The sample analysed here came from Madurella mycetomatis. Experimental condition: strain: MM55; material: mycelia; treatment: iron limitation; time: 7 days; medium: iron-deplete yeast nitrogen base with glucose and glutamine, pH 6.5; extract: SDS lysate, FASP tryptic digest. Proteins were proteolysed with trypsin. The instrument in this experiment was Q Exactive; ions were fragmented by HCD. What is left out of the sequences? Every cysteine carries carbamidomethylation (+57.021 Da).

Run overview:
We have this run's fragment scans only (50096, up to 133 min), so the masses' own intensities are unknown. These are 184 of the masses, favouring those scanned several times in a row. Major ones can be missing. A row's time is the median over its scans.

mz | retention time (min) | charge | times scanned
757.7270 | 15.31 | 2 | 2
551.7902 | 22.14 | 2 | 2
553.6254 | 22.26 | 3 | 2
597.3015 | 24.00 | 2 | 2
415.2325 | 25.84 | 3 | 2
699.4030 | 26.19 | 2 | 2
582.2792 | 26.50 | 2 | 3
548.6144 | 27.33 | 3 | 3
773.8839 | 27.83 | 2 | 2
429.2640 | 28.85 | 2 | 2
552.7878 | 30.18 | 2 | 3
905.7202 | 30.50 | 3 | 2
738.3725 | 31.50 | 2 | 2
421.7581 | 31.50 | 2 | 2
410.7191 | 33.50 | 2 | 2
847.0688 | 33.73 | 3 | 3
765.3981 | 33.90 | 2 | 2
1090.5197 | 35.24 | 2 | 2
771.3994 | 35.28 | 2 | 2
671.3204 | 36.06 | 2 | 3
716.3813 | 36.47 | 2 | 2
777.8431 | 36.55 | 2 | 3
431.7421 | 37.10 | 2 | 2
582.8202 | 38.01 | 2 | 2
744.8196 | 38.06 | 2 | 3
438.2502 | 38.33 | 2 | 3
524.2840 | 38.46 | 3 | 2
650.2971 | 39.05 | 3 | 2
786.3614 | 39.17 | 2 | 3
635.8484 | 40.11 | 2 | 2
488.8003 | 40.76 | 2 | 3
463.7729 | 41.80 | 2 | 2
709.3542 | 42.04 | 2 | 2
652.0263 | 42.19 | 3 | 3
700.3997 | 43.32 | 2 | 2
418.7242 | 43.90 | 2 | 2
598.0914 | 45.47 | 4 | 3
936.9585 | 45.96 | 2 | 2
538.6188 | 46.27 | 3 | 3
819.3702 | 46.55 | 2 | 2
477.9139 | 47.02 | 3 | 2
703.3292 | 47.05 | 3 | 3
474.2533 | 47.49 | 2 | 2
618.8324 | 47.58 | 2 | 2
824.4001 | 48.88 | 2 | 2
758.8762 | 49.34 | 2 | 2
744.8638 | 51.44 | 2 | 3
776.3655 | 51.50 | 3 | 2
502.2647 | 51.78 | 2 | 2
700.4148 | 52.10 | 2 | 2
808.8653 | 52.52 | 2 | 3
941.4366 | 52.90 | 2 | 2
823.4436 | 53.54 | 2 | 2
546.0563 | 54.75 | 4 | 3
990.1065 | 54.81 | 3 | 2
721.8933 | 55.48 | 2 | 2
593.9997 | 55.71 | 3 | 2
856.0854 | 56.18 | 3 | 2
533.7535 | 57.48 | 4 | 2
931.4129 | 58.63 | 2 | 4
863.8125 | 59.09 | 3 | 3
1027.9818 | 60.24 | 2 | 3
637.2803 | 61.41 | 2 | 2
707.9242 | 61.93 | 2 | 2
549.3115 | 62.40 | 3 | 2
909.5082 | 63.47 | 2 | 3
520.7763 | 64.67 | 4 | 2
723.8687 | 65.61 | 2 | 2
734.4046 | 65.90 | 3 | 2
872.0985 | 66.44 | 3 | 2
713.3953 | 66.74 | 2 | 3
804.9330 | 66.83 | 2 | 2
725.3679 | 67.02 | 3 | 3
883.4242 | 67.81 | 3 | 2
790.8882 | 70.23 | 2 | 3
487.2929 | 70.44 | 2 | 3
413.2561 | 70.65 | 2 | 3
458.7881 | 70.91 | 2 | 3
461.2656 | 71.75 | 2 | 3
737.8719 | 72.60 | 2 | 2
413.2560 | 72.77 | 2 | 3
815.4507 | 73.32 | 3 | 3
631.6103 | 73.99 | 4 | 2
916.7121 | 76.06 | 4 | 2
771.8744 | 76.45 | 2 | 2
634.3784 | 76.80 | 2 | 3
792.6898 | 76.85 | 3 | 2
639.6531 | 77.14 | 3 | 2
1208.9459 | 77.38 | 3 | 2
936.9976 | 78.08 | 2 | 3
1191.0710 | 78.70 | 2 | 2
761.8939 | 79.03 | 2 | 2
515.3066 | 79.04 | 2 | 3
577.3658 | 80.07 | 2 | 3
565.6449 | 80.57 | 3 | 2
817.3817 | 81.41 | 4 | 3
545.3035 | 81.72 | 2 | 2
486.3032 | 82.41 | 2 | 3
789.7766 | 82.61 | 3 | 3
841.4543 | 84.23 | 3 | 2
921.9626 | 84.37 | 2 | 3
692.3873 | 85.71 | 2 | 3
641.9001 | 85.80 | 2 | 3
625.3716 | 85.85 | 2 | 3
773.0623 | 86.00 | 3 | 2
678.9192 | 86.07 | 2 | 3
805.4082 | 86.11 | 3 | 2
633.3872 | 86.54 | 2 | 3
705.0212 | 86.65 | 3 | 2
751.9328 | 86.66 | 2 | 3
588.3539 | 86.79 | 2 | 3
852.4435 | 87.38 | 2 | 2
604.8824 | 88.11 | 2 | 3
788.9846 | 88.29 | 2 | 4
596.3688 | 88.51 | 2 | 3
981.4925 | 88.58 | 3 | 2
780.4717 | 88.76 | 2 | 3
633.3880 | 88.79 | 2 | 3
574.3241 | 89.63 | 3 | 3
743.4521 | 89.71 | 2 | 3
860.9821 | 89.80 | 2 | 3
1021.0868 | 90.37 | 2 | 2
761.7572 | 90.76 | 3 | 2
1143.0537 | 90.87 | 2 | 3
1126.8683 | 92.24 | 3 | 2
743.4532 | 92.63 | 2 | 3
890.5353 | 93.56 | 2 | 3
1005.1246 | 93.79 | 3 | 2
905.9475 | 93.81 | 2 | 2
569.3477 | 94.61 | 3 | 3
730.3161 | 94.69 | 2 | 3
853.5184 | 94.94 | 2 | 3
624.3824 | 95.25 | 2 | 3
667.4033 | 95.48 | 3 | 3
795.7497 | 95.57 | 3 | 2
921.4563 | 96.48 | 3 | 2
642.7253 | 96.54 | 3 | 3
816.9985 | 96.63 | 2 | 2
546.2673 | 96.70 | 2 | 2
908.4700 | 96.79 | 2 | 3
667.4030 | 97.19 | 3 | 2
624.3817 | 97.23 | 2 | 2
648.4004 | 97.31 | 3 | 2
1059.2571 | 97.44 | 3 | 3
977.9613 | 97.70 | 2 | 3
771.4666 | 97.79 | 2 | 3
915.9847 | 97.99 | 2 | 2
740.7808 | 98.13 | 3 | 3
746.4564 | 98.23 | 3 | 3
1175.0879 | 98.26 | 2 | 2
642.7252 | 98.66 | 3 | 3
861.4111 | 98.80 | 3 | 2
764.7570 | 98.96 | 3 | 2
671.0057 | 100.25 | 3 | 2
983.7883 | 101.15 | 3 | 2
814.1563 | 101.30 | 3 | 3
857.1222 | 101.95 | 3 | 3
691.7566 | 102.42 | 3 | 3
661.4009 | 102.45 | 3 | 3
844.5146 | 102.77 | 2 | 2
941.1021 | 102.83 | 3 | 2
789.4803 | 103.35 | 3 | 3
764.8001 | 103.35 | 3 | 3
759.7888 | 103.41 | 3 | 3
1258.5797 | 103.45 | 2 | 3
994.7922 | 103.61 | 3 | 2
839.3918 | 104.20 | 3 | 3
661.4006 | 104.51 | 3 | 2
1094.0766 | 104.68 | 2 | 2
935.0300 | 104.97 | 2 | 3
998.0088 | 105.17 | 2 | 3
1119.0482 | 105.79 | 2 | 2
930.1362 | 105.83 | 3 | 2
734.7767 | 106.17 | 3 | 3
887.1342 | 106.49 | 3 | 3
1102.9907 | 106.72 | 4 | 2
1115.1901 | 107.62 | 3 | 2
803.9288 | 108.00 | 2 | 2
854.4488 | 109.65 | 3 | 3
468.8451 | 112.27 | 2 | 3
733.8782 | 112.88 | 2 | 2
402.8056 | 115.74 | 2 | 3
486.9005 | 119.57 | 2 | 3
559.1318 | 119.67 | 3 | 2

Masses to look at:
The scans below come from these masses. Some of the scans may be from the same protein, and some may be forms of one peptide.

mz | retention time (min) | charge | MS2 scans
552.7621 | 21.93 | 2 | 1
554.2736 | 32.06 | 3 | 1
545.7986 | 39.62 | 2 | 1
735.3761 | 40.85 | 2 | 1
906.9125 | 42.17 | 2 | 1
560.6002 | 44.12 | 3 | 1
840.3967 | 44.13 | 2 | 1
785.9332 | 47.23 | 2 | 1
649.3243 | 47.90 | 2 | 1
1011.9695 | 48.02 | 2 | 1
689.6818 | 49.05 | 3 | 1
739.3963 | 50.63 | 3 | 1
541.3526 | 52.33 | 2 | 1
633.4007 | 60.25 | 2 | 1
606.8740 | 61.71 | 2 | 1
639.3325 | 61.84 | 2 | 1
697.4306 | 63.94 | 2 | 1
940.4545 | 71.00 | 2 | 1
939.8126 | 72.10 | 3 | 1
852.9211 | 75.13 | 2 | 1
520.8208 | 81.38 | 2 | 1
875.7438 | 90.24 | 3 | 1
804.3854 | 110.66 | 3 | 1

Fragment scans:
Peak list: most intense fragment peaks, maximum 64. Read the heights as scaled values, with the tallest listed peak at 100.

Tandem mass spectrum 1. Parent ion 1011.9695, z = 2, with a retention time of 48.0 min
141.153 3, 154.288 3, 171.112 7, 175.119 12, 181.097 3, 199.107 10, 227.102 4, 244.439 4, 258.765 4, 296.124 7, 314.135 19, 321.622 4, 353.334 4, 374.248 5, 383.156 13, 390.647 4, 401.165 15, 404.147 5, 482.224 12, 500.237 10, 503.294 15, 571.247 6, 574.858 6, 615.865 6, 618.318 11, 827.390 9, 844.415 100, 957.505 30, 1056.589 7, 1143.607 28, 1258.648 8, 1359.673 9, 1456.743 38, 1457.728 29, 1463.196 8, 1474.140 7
Plausible peptides: {"(pyro)-QEYYPTDSVIPEDEKAR": "99%"}
Source protein: Nonsense-mediated mRNA decay protein 5 (MMYC01_208318, A0A175VXH3)
Assignments:
mz,ion
171.11,internal-PT-CO
175.12,y1
181.10,internal-PT-H2O
199.11,internal-PT
227.10,internal-PE
296.12,internal-PTD-H2O
314.14,internal-PTD
374.25,y3
401.17,internal-PTDS
404.15,b3
500.24,internal-PTDSV
503.29,y4
618.32,y5
827.39,y7-NH3
844.42,y7
957.51,y8
1056.59,y9
1143.61,y10
1258.65,y11
1359.67,y12
1456.74,y13

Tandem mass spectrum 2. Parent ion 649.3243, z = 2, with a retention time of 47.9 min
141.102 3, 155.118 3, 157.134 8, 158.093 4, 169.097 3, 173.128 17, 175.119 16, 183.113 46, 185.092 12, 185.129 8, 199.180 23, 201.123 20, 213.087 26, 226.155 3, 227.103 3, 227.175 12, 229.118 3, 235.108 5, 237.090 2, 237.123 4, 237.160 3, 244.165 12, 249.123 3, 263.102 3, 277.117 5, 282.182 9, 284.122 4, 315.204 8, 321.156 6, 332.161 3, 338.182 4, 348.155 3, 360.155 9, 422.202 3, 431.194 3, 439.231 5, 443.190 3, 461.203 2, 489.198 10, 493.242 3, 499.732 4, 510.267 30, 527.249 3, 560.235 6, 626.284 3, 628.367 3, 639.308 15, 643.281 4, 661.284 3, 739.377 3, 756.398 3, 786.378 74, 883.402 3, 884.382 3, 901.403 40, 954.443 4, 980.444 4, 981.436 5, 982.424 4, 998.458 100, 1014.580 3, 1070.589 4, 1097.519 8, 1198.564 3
Plausible peptides: {"VTVPDFEATYR": "99%"}
Source protein: 3-oxoacyl-[acyl-carrier-protein] reductase FabG (MMYC01_201127, A0A175WEJ3)
Assignments:
mz,ion
158.09,y1-NH3
173.13,a2
175.12,y1
183.11,b2-H2O
185.09,internal-PD-CO
201.12,b2
213.09,internal-PD
235.11,internal-DF-CO
249.12,internal-FE-CO
263.10,internal-DF
277.12,internal-FE
282.18,b3-H2O
321.16,y2-NH3
338.18,y2
348.16,internal-FEA
360.16,internal-PDF
422.20,y3-NH3
439.23,y3
489.20,internal-PDFE
493.24,y4-NH3
499.73,y8++
510.27,y4
560.24,internal-PDFEA
639.31,y5
661.28,internal-PDFEAT
786.38,y6
883.40,y7-H2O
884.38,y7-NH3
901.40,y7
980.44,y8-H2O
981.44,y8-NH3
998.46,y8
1097.52,y9
1198.56,y10

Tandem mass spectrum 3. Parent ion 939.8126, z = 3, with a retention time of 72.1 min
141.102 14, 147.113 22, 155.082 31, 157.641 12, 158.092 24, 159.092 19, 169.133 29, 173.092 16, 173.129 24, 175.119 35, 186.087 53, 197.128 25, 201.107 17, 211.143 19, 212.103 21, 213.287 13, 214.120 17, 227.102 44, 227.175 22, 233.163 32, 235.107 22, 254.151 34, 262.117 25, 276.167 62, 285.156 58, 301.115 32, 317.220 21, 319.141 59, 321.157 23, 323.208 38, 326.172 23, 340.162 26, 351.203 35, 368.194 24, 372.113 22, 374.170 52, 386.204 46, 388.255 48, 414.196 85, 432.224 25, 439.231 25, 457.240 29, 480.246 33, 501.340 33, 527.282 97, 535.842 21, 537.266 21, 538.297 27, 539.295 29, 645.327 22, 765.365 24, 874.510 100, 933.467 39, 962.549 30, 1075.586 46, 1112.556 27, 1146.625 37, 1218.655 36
Plausible peptides: {"ATVNAVNPGPVEGPMYAANSPEFLAGIK isolated at M+3": "90%"}
Source protein: 3-oxoacyl-[acyl-carrier-protein] reductase FabG (MMYC01_201127, A0A175WEJ3)
Assignments:
mz,ion
147.11,y1
155.08,b2-H2O
173.09,b2
254.15,b3-H2O
285.16,internal-VNA
317.22,y3
326.17,internal-PVE
351.20,internal-PGPV
368.19,b4-H2O
374.17,internal-PEF
386.20,b4
388.26,y4
439.23,b5-H2O
457.24,b5
480.25,internal-PGPVE
501.34,y5
537.27,internal-PGPVEG
538.30,y10++
874.51,y8
1075.59,y10
1146.63,y11

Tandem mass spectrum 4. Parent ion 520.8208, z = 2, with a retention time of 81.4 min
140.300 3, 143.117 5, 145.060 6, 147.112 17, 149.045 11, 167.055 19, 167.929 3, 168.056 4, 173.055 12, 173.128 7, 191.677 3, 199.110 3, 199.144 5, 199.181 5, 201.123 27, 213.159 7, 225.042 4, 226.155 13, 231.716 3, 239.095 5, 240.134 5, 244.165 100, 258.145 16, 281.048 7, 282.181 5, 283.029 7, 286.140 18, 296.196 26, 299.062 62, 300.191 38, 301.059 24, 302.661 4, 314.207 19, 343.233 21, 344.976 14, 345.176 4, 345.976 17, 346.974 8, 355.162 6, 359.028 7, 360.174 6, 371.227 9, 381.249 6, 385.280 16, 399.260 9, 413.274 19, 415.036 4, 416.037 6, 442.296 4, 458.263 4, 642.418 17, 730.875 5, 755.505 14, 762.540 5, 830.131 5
Plausible peptides: {"SLRQRGVPK": "25%"}
Source protein: Delta(24(24(1)))-sterol reductase (MMYC01_209116, A0A175VRC1), if the peptide is right
Assignments:
mz,ion
147.11,y1
173.13,a2
201.12,b2
226.16,y2-H2O
244.17,y2
343.23,y3

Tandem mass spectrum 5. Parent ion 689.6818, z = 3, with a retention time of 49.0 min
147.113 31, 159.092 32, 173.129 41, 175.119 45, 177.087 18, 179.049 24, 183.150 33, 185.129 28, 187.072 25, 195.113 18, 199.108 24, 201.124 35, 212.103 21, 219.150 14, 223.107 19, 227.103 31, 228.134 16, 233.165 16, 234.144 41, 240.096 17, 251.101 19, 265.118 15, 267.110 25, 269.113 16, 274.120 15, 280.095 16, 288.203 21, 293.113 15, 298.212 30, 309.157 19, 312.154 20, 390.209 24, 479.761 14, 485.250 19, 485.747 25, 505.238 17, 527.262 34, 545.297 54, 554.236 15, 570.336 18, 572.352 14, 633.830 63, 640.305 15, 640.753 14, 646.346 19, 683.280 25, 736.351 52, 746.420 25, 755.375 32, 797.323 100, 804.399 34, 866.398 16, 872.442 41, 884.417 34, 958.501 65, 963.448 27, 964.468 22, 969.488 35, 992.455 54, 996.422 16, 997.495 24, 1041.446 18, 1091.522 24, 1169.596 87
Plausible peptides: {"FIEHIDELTPPETPVDSK": "99%"}
Source protein: Delta(24(24(1)))-sterol reductase (MMYC01_209116, A0A175VRC1)
Assignments:
mz,ion
147.11,y1
233.17,a2
234.14,y2
312.15,internal-PVD
390.21,b3
485.25,y9++
527.26,b4
545.30,y5
646.35,y6
755.38,b6
866.40,b7-H2O
872.44,y8
884.42,b7
969.49,y9
997.50,b8

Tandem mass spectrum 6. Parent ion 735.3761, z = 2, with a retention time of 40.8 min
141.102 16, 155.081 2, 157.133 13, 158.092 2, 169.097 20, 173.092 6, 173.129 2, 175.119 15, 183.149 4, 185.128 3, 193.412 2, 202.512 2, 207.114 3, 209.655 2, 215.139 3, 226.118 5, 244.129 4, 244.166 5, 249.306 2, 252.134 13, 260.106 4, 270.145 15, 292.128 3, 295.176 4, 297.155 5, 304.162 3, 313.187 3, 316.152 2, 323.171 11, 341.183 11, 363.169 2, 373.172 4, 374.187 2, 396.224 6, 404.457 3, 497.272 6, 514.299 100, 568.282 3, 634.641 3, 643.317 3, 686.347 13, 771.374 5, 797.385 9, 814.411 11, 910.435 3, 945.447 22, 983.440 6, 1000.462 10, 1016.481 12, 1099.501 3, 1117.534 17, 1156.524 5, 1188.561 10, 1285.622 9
Plausible peptides: {"AIPATAMQGDPLER": "99%"}
Source protein: Nonsense-mediated mRNA decay protein 5 (MMYC01_208318, A0A175VXH3)
Assignments:
mz,ion
141.10,internal-PA-CO
155.08,internal-AT-H2O
157.13,a2
158.09,y1-NH3
169.10,internal-PA
173.09,internal-AT
175.12,y1
185.13,b2
226.12,internal-ATA-H2O
244.13,internal-ATA
252.13,internal-PAT-H2O
260.11,internal-MQ
270.15,internal-PAT
304.16,y2
341.18,internal-PATA
497.27,y4-NH3
514.30,y4
643.32,y12++
686.35,y6
797.39,y7-NH3
814.41,y7
945.45,y8
1016.48,y9
1117.53,y10
1188.56,y11
1285.62,y12

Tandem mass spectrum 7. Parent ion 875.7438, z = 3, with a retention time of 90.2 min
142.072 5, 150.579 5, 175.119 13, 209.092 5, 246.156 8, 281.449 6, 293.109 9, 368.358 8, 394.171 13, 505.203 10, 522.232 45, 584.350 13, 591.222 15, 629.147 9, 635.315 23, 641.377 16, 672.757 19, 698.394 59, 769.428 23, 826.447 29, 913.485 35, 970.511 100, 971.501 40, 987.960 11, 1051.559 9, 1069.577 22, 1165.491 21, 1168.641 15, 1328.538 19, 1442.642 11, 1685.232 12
Plausible peptides: none found

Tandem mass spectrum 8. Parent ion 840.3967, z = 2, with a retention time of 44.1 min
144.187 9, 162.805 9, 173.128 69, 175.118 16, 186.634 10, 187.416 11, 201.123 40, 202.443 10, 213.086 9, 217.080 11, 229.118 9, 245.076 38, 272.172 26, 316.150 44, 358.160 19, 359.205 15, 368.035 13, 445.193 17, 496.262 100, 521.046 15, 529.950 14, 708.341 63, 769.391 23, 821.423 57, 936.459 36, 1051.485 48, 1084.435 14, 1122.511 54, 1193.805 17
Plausible peptides: {"SLDELADDLPDHSPR": "99%"}
Source protein: Actin-depolymerizing factor gmf1 (MMYC01_203566, A0A175W971)
Assignments:
mz,ion
173.13,a2
175.12,y1
201.12,b2
213.09,internal-PD
217.08,internal-DE-CO
229.12,internal-LD
245.08,internal-DE
272.17,y2
316.15,b3
358.16,internal-LDE
359.21,y3
445.19,b4
496.26,y4
708.34,y6
821.42,y7
936.46,y8
1051.49,y9
1122.51,y10

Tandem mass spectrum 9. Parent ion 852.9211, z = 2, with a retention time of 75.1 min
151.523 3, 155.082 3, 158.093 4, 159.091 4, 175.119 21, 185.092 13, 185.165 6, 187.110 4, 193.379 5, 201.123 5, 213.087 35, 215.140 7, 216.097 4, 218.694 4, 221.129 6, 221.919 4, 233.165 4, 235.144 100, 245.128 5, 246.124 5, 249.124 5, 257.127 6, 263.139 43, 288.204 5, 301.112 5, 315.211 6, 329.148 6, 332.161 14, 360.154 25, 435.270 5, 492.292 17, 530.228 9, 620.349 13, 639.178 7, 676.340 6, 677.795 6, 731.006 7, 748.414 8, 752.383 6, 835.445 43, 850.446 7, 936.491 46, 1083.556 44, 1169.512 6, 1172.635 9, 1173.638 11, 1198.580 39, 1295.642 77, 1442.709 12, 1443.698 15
Plausible peptides: {"YVFPDFTSQQGFLR": "99%"}
Source protein: Nonsense-mediated mRNA decay protein 5 (MMYC01_208318, A0A175VXH3)
Assignments:
mz,ion
158.09,y1-NH3
175.12,y1
185.09,internal-PD-CO
213.09,internal-PD
216.10,internal-SQ
221.13,internal-FT-CO
235.14,a2
245.13,b2-H2O
249.12,internal-FT
257.13,internal-QQ
263.14,b2
288.20,y2
360.15,internal-FPD
435.27,y3
492.29,y4
620.35,y5
748.41,y6
835.45,y7
936.49,y8
1083.56,y9
1198.58,y10
1295.64,y11
1442.71,y12

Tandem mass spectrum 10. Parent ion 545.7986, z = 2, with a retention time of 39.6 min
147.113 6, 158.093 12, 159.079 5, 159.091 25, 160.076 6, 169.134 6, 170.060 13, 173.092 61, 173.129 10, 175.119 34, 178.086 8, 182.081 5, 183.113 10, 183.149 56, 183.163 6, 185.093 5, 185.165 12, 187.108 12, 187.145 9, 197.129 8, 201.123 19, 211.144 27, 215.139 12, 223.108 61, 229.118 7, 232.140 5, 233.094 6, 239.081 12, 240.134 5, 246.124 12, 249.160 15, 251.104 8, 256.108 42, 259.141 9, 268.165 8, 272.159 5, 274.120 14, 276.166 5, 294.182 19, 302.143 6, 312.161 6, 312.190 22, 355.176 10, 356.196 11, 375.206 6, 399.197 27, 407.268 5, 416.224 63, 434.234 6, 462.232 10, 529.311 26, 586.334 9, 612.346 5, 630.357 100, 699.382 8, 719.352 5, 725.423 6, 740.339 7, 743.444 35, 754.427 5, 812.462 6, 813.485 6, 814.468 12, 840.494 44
Plausible peptides: {"SYPLTLPSGR": "99%"}
Source protein: Actin-depolymerizing factor gmf1 (MMYC01_203566, A0A175W971)
Assignments:
mz,ion
158.09,y1-NH3
175.12,y1
183.15,internal-PL-CO
185.09,internal-PS
187.15,internal-LT-CO
197.13,internal-LT-H2O
211.14,internal-PL
215.14,internal-LT
223.11,a2
232.14,y2
233.09,b2-H2O
251.10,b2
294.18,internal-PLT-H2O
302.14,y3-NH3
312.19,internal-PLT
399.20,y4-NH3
416.22,y4
529.31,y5
612.35,y6-H2O
630.36,y6
725.42,y7-H2O
743.44,y7
840.49,y8

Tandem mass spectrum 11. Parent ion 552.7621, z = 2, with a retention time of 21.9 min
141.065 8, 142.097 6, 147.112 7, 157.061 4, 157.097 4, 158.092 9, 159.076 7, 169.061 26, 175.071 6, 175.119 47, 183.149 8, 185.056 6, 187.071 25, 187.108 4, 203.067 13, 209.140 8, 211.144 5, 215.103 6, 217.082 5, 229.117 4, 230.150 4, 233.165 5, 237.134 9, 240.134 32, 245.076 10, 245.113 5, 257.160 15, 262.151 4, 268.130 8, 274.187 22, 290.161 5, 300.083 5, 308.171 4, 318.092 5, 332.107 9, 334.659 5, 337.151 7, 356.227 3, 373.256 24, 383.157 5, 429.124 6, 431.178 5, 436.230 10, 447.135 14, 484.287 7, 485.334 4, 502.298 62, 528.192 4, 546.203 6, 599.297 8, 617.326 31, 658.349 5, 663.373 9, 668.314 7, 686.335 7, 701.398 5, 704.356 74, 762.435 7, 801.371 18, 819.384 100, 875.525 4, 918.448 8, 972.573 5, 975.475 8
Plausible peptides: {"EGVDSDEVVR": "99%"}
Source protein: 3-oxoacyl-[acyl-carrier-protein] reductase FabG (MMYC01_201127, A0A175WEJ3)
Assignments:
mz,ion
157.10,internal-GV
158.09,y1-NH3
159.08,a2
169.06,b2-H2O
175.07,internal-DS-CO
175.12,y1
185.06,internal-DS-H2O
187.07,b2
187.11,internal-VD-CO
203.07,internal-DS
215.10,internal-VD
217.08,internal-DE-CO
229.12,internal-EV
245.08,internal-DE
257.16,y2-NH3
268.13,b3-H2O
274.19,y2
300.08,internal-DSD-H2O
318.09,internal-DSD
332.11,internal-SDE
356.23,y3-NH3
373.26,y3
383.16,b4-H2O
431.18,internal-SDEV
447.14,internal-DSDE
484.29,y4-H2O
502.30,y4
617.33,y5
704.36,y6
801.37,y7-H2O
819.38,y7
918.45,y8
975.48,y9

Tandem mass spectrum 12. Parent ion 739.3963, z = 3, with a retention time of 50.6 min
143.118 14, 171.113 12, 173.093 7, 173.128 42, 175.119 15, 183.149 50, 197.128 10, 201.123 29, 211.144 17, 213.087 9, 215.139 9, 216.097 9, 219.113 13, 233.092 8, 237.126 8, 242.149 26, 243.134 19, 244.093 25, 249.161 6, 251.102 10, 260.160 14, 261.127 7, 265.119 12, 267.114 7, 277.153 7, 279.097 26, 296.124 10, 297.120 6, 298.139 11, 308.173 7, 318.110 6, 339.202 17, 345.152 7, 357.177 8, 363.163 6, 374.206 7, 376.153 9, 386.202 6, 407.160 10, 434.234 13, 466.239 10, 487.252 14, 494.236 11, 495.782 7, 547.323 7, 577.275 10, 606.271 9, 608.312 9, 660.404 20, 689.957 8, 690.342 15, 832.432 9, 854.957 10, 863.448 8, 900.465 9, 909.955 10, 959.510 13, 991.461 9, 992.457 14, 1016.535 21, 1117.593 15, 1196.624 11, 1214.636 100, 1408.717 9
Plausible peptides: {"AVPIQADIGHPTGPSDLISATR": "90%"}
Source protein: 3-oxoacyl-[acyl-carrier-protein] reductase FabG (MMYC01_201127, A0A175WEJ3)
Assignments:
mz,ion
143.12,a2
171.11,b2
175.12,y1
308.17,internal-IGH
339.20,internal-PIQ
357.18,internal-ADIG
434.23,y4
547.32,y5
660.40,y6
909.96,y18-NH3++
959.51,y9
1016.54,y10
1117.59,y11
1196.62,y12-H2O
1214.64,y12
1408.72,y14

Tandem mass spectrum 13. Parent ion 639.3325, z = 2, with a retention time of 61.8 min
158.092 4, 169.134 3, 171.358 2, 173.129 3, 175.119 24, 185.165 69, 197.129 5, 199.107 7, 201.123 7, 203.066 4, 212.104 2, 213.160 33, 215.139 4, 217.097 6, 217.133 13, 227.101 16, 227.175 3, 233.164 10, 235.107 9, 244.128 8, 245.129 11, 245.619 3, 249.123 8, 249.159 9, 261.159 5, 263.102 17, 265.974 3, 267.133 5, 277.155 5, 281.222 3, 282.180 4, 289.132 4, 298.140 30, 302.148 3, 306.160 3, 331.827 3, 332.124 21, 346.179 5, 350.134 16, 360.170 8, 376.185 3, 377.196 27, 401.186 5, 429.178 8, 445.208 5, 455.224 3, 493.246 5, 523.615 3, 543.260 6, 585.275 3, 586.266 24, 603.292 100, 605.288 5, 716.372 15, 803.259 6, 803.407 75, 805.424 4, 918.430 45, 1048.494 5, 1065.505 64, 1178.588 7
Plausible peptides: {"VLFDSLPEAMR": "99%"}
Source protein: Nonsense-mediated mRNA decay protein 5 (MMYC01_208318, A0A175VXH3)
Assignments:
mz,ion
158.09,y1-NH3
173.13,internal-SL-CO
175.12,y1
185.17,a2
199.11,internal-PE-CO
201.12,internal-SL
203.07,internal-DS
213.16,b2
227.10,internal-PE
233.16,internal-LF-CO
235.11,internal-FD-CO
261.16,internal-LF
263.10,internal-FD
289.13,y2-NH3
298.14,internal-PEA
302.15,y5++
306.16,y2
332.12,internal-FDS-H2O
350.13,internal-FDS
360.17,y3-NH3
376.19,internal-LFD
377.20,y3
429.18,internal-PEAM
585.28,y5-H2O
586.27,y5-NH3
603.29,y5
716.37,y6
803.41,y7
918.43,y8
1065.51,y9
1178.59,y10

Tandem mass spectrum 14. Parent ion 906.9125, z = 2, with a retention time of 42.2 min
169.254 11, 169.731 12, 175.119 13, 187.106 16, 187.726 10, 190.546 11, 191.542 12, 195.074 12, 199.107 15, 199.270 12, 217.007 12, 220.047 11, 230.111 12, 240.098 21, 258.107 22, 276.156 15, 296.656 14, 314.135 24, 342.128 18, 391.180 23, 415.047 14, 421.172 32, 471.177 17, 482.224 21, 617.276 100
Plausible peptides: {"QEYYPTDSVIPEDEK": "90%"}
Source protein: Nonsense-mediated mRNA decay protein 5 (MMYC01_208318, A0A175VXH3)
Assignments:
mz,ion
187.11,internal-SV
199.11,internal-PT
230.11,a2
240.10,b2-H2O
258.11,b2
276.16,y2
314.14,internal-PTD
342.13,internal-PED
391.18,y3
421.17,b3
617.28,y5

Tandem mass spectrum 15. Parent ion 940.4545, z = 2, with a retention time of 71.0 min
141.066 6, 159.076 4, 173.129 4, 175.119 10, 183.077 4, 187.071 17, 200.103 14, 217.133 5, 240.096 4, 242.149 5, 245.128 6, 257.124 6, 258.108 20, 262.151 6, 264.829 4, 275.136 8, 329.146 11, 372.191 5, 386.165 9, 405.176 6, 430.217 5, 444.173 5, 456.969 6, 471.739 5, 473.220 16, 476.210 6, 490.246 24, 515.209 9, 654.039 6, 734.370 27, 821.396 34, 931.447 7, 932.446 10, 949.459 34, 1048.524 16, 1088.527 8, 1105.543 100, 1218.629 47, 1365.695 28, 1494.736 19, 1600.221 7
Plausible peptides: {"ADAQEFLGVQSPFPMSR": "99%"}
Source protein: Nonsense-mediated mRNA decay protein 5 (MMYC01_208318, A0A175VXH3)
Assignments:
mz,ion
159.08,a2
175.12,y1
187.07,b2
200.10,internal-AQ
217.13,internal-PF-CO
240.10,b3-H2O
245.13,internal-PF
258.11,b3
262.15,y2
329.15,internal-AQE
386.17,b4
405.18,internal-QEF
444.17,internal-DAQE
473.22,y4-NH3
476.21,internal-AQEF
490.25,y4
515.21,b5
734.37,y6
821.40,y7
931.45,b9
949.46,y8
1048.52,y9
1088.53,y10-NH3
1105.54,y10
1218.63,y11
1365.70,y12
1494.74,y13

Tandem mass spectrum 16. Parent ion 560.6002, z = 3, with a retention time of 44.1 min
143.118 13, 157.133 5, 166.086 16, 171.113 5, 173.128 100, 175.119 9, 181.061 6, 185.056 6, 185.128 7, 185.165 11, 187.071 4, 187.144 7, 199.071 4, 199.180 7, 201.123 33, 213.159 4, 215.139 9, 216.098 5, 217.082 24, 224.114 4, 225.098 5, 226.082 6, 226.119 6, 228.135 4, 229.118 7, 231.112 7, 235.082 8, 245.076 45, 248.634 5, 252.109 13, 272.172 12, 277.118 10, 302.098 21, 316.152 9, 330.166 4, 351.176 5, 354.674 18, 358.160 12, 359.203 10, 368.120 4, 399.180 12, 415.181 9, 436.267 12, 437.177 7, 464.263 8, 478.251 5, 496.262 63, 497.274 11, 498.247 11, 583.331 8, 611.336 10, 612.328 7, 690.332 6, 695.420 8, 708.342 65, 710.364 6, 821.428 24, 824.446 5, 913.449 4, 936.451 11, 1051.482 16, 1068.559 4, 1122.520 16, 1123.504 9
Same neutral mass as scan 8, at another charge and at about the same time. The peaks in common include that scan's y2, y3, y4, y6, y7, y8, y9 and y10.
Plausible peptides: {"SLDELADDLPDHSPR": "99%"}
Source protein: Actin-depolymerizing factor gmf1 (MMYC01_203566, A0A175W971)
Assignments:
mz,ion
157.13,internal-LA-CO
173.13,a2
175.12,y1
185.13,internal-LA
187.07,internal-AD
201.12,b2
217.08,internal-DE-CO
225.10,internal-HS
229.12,internal-LD
245.08,internal-DE
248.63,y4++
272.17,y2
302.10,internal-ADD
316.15,b3
354.67,y6++
358.16,internal-LDE
359.20,y3
415.18,internal-LADD
437.18,internal-PDHS
478.25,y4-H2O
496.26,y4
690.33,y6-H2O
708.34,y6
821.43,y7
936.45,y8
1051.48,y9
1122.52,y10

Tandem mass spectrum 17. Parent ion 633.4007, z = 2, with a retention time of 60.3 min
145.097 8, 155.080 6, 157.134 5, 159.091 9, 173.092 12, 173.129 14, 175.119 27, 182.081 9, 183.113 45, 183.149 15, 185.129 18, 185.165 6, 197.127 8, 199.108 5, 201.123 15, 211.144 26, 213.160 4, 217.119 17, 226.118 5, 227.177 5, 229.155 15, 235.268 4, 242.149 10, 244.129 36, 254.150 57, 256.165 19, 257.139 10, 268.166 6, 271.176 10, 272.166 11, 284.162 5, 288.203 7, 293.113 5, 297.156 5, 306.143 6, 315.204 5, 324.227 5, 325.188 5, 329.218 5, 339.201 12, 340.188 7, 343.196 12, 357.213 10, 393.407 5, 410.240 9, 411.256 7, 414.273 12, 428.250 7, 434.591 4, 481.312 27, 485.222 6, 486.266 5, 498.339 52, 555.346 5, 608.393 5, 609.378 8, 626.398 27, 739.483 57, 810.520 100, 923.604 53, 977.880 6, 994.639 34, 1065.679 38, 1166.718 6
Plausible peptides: {"VTAALALQPLIR": "99%"}
Source protein: Nonsense-mediated mRNA decay protein 5 (MMYC01_208318, A0A175VXH3)
Assignments:
mz,ion
145.10,internal-TA-CO
155.08,internal-TA-H2O
157.13,internal-AL-CO
173.09,internal-TA
173.13,a2
175.12,y1
183.11,b2-H2O
183.15,internal-PL-CO
185.13,internal-AL
201.12,b2
211.14,internal-PL
226.12,internal-QP
227.18,internal-LI
242.15,internal-LQ
244.13,internal-TAA
254.15,b3-H2O
256.17,internal-AAL
271.18,y2-NH3
288.20,y2
315.20,a4
324.23,internal-PLI
325.19,b4-H2O
339.20,internal-LQP
343.20,b4
357.21,internal-TAAL
410.24,internal-ALQP
481.31,y4-NH3
498.34,y4
609.38,y5-NH3
626.40,y5
739.48,y6
810.52,y7
923.60,y8
994.64,y9
1065.68,y10
1166.72,y11

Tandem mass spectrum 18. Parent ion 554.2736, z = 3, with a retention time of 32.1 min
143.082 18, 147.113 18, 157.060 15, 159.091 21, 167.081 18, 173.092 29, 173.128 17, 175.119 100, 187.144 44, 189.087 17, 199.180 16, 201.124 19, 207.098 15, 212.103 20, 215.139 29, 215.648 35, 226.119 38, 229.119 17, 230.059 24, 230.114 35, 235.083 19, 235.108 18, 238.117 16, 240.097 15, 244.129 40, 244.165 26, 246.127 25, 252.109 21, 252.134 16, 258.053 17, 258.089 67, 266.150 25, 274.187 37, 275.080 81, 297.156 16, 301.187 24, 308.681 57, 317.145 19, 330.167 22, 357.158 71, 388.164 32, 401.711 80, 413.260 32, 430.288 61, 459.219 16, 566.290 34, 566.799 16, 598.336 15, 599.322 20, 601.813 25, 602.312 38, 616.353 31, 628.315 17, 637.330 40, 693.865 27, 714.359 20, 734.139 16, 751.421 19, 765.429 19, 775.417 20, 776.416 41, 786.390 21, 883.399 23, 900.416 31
Plausible peptides: {"NCIAATLDADADVRR": "99%"}
Source protein: Nonsense-mediated mRNA decay protein 5 (MMYC01_208318, A0A175VXH3)
Assignments:
mz,ion
143.08,internal-AA
173.09,internal-AT
175.12,y1
187.14,internal-TL-CO
201.12,internal-LD-CO
215.14,internal-TL
215.65,y3++
226.12,internal-AAT-H2O
229.12,internal-LD
244.13,internal-AAT
258.05,b2-NH3
275.08,b2
308.68,y5++
330.17,internal-TLD
388.16,b3
401.71,y7++
413.26,y3-NH3
430.29,y3
459.22,y8++
566.29,y10++
598.34,y5-H2O
599.32,y5-NH3
601.81,y11++
616.35,y5
628.32,y12-H2O++
637.33,y12++
693.87,y13++
714.36,y6-NH3
900.42,y8-NH3

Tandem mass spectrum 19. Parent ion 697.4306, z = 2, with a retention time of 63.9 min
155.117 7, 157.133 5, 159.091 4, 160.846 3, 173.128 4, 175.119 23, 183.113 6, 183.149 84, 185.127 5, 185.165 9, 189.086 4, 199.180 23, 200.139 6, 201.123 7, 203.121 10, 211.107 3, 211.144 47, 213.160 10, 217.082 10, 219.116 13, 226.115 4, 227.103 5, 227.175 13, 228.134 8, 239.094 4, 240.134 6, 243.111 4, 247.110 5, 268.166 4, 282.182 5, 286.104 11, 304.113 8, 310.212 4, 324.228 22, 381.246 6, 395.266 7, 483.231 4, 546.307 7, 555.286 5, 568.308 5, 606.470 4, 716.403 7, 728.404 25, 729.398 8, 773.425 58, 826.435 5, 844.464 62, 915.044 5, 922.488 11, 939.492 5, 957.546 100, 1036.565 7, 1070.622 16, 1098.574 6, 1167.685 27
Plausible peptides: {"LLPILAGSQNLVR": "99%"}
Source protein: Nonsense-mediated mRNA decay protein 5 (MMYC01_208318, A0A175VXH3)
Assignments:
mz,ion
157.13,internal-LA-CO
175.12,y1
183.15,internal-LP-CO
185.13,internal-LA
185.17,internal-LV-CO
199.18,a2
200.14,internal-NL-CO
211.14,internal-LP
213.16,internal-LV
227.18,b2
228.13,internal-NL
243.11,internal-QN
324.23,b3
395.27,internal-PILA
716.40,y6
773.43,y7
844.46,y8
957.55,y9
1070.62,y10
1167.69,y11

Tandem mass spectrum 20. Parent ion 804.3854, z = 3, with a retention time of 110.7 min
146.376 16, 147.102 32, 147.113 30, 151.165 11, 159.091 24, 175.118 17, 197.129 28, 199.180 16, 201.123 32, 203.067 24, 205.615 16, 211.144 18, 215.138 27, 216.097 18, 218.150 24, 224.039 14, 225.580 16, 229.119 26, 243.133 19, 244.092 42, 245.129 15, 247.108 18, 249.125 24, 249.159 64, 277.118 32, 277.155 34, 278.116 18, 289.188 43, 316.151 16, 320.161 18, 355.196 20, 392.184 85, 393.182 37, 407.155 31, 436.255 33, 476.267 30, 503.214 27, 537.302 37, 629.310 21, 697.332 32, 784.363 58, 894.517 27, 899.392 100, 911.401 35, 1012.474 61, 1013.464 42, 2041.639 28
Plausible peptides: {"LYDLYNEVFEIIDSCTFAAK": "99%"}
Source protein: Nonsense-mediated mRNA decay protein 5 (MMYC01_208318, A0A175VXH3)
Assignments:
mz,ion
147.11,y1
201.12,y2-NH3
203.07,internal-DS
215.14,internal-EI-CO
216.10,internal-NE-CO
218.15,y2
229.12,internal-DL
243.13,internal-EI
244.09,internal-NE
249.13,internal-TF
249.16,a2
277.12,internal-FE
277.16,b2
278.12,internal-YN
289.19,y3
316.15,internal-IDS
320.16,internal-TFA
392.18,b3
407.16,internal-YNE
436.26,y4
537.30,y5
697.33,y6
784.36,y7
899.39,y8
1012.47,y9

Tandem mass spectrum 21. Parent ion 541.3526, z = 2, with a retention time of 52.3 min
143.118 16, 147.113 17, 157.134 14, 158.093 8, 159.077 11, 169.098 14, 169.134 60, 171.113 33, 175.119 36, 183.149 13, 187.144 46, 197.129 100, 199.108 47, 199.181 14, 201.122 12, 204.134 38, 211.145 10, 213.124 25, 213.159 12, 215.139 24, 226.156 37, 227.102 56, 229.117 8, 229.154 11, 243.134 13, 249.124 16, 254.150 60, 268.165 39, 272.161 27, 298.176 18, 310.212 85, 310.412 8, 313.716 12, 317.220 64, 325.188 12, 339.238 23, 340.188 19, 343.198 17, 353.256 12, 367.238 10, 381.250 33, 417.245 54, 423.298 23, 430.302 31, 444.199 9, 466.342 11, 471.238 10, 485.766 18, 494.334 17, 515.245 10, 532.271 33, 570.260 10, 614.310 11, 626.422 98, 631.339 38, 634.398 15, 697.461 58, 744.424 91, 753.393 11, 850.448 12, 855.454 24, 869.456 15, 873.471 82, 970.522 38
Plausible peptides: {"IGTLAPVILGK": "99%"}
Source protein: Nonsense-mediated mRNA decay protein 5 (MMYC01_208318, A0A175VXH3)
Assignments:
mz,ion
143.12,a2
147.11,y1
171.11,b2
204.13,y2
254.15,b3-H2O
268.17,internal-APV
272.16,b3
310.21,internal-PVI
313.72,y6++
317.22,y3
343.20,internal-GTLA
367.24,b4-H2O
381.25,internal-LAPV
423.30,internal-PVIL
430.30,y4
626.42,y6
634.40,b7-H2O
697.46,y7

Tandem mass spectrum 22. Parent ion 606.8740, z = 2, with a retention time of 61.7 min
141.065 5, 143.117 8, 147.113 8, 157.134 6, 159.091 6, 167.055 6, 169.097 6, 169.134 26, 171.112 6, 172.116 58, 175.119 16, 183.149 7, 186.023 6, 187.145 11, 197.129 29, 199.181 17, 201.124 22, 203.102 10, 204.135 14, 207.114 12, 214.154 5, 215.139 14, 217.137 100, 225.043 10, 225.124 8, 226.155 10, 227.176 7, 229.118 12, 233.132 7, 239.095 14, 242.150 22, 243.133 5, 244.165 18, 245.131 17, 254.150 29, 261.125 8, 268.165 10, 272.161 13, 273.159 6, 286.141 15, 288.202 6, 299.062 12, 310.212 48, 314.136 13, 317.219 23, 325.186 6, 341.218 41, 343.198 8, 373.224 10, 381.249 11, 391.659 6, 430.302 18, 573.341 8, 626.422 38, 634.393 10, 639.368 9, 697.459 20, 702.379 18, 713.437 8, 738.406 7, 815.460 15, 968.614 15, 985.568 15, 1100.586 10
Relative to scan 21, this peptide measures about 131.04 Da heavier. The peaks in common include scan 21's y1, y2, y3, y4, y6 and y7.
Plausible peptides: {"MIGTLAPVILGK": "99%"}
Source protein: Nonsense-mediated mRNA decay protein 5 (MMYC01_208318, A0A175VXH3)
Assignments:
mz,ion
147.11,y1
204.14,y2
217.14,a2
245.13,b2
254.15,internal-IGT-H2O
268.17,internal-APV
272.16,internal-IGT
310.21,internal-PVI
317.22,y3
343.20,internal-GTLA
381.25,internal-LAPV
430.30,y4
626.42,y6
697.46,y7
968.61,y10

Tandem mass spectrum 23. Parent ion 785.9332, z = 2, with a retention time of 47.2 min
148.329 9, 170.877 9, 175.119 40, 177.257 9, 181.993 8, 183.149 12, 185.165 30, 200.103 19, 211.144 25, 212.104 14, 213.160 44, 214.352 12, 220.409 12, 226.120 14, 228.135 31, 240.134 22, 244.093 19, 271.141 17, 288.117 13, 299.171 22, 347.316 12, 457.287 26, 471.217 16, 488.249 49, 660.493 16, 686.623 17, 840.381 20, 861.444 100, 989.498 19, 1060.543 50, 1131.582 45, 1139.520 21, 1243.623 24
Plausible peptides: {"LVVQAAQPYLPTDR": "99%"}
Source protein: 3-oxoacyl-[acyl-carrier-protein] reductase FabG (MMYC01_201127, A0A175WEJ3)
Assignments:
mz,ion
175.12,y1
183.15,internal-LP-CO
185.17,a2
200.10,internal-QA
211.14,internal-LP
213.16,b2
226.12,internal-QP
228.14,internal-VQ
271.14,internal-QAA
299.17,internal-VQA
471.22,y4-NH3
488.25,y4
861.44,y7
989.50,y8
1060.54,y9
1131.58,y10

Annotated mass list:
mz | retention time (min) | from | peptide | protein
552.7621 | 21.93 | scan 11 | EGVDSDEVVR | 3-oxoacyl-[acyl-carrier-protein] reductase FabG (A0A175WEJ3)
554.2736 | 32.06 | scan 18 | NCIAATLDADADVRR | Nonsense-mediated mRNA decay protein 5 (A0A175VXH3)
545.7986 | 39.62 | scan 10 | SYPLTLPSGR | Actin-depolymerizing factor gmf1 (A0A175W971)
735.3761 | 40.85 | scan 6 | AIPATAMQGDPLER | Nonsense-mediated mRNA decay protein 5 (A0A175VXH3)
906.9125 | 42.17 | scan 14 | QEYYPTDSVIPEDEK | Nonsense-mediated mRNA decay protein 5 (A0A175VXH3)
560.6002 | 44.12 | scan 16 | SLDELADDLPDHSPR | Actin-depolymerizing factor gmf1 (A0A175W971)
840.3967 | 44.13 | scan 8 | SLDELADDLPDHSPR | Actin-depolymerizing factor gmf1 (A0A175W971)
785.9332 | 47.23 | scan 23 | LVVQAAQPYLPTDR | 3-oxoacyl-[acyl-carrier-protein] reductase FabG (A0A175WEJ3)
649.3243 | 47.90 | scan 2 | VTVPDFEATYR | 3-oxoacyl-[acyl-carrier-protein] reductase FabG (A0A175WEJ3)
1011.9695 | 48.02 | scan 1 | (pyro)-QEYYPTDSVIPEDEKAR | Nonsense-mediated mRNA decay protein 5 (A0A175VXH3)
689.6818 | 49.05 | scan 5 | FIEHIDELTPPETPVDSK | Delta(24(24(1)))-sterol reductase (A0A175VRC1)
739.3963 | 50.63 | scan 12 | AVPIQADIGHPTGPSDLISATR | 3-oxoacyl-[acyl-carrier-protein] reductase FabG (A0A175WEJ3)
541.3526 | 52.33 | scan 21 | IGTLAPVILGK | Nonsense-mediated mRNA decay protein 5 (A0A175VXH3)
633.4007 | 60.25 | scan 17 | VTAALALQPLIR | Nonsense-mediated mRNA decay protein 5 (A0A175VXH3)
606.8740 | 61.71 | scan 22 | MIGTLAPVILGK | Nonsense-mediated mRNA decay protein 5 (A0A175VXH3)
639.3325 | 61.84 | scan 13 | VLFDSLPEAMR | Nonsense-mediated mRNA decay protein 5 (A0A175VXH3)
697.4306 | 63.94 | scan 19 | LLPILAGSQNLVR | Nonsense-mediated mRNA decay protein 5 (A0A175VXH3)
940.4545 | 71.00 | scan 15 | ADAQEFLGVQSPFPMSR | Nonsense-mediated mRNA decay protein 5 (A0A175VXH3)
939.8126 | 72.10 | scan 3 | ATVNAVNPGPVEGPMYAANSPEFLAGIK isolated at M+3 | 3-oxoacyl-[acyl-carrier-protein] reductase FabG (A0A175WEJ3)
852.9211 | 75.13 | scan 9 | YVFPDFTSQQGFLR | Nonsense-mediated mRNA decay protein 5 (A0A175VXH3)
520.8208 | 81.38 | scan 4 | SLRQRGVPK (only a guess) | Delta(24(24(1)))-sterol reductase (A0A175VRC1), if the peptide is right
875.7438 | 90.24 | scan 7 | no label | -
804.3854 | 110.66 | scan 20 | LYDLYNEVFEIIDSCTFAAK | Nonsense-mediated mRNA decay protein 5 (A0A175VXH3)

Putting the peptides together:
- Scans 1, 6, 9, 13, 14, 15, 17, 18, 19, 20, 21 and 22: 12 peptides of Nonsense-mediated mRNA decay protein 5 (MMYC01_208318, A0A175VXH3). These scans cover residues 8-22, 72-88, 93-105, 239-252, 446-457, 472-485, 526-537, 670-689, 887-897 and 1030-1046 of its 1056 residues.
- Scans 2, 3, 11, 12 and 23: 5 peptides of 3-oxoacyl-[acyl-carrier-protein] reductase FabG (MMYC01_201127, A0A175WEJ3). These scans cover residues 62-83, 116-126, 134-147, 191-218 and 231-240 of its 285 residues.
- Scans 8, 10 and 16: 2 peptides of Actin-depolymerizing factor gmf1 (MMYC01_203566, A0A175W971). These scans cover residues 63-77 and 82-91 of its 149 residues.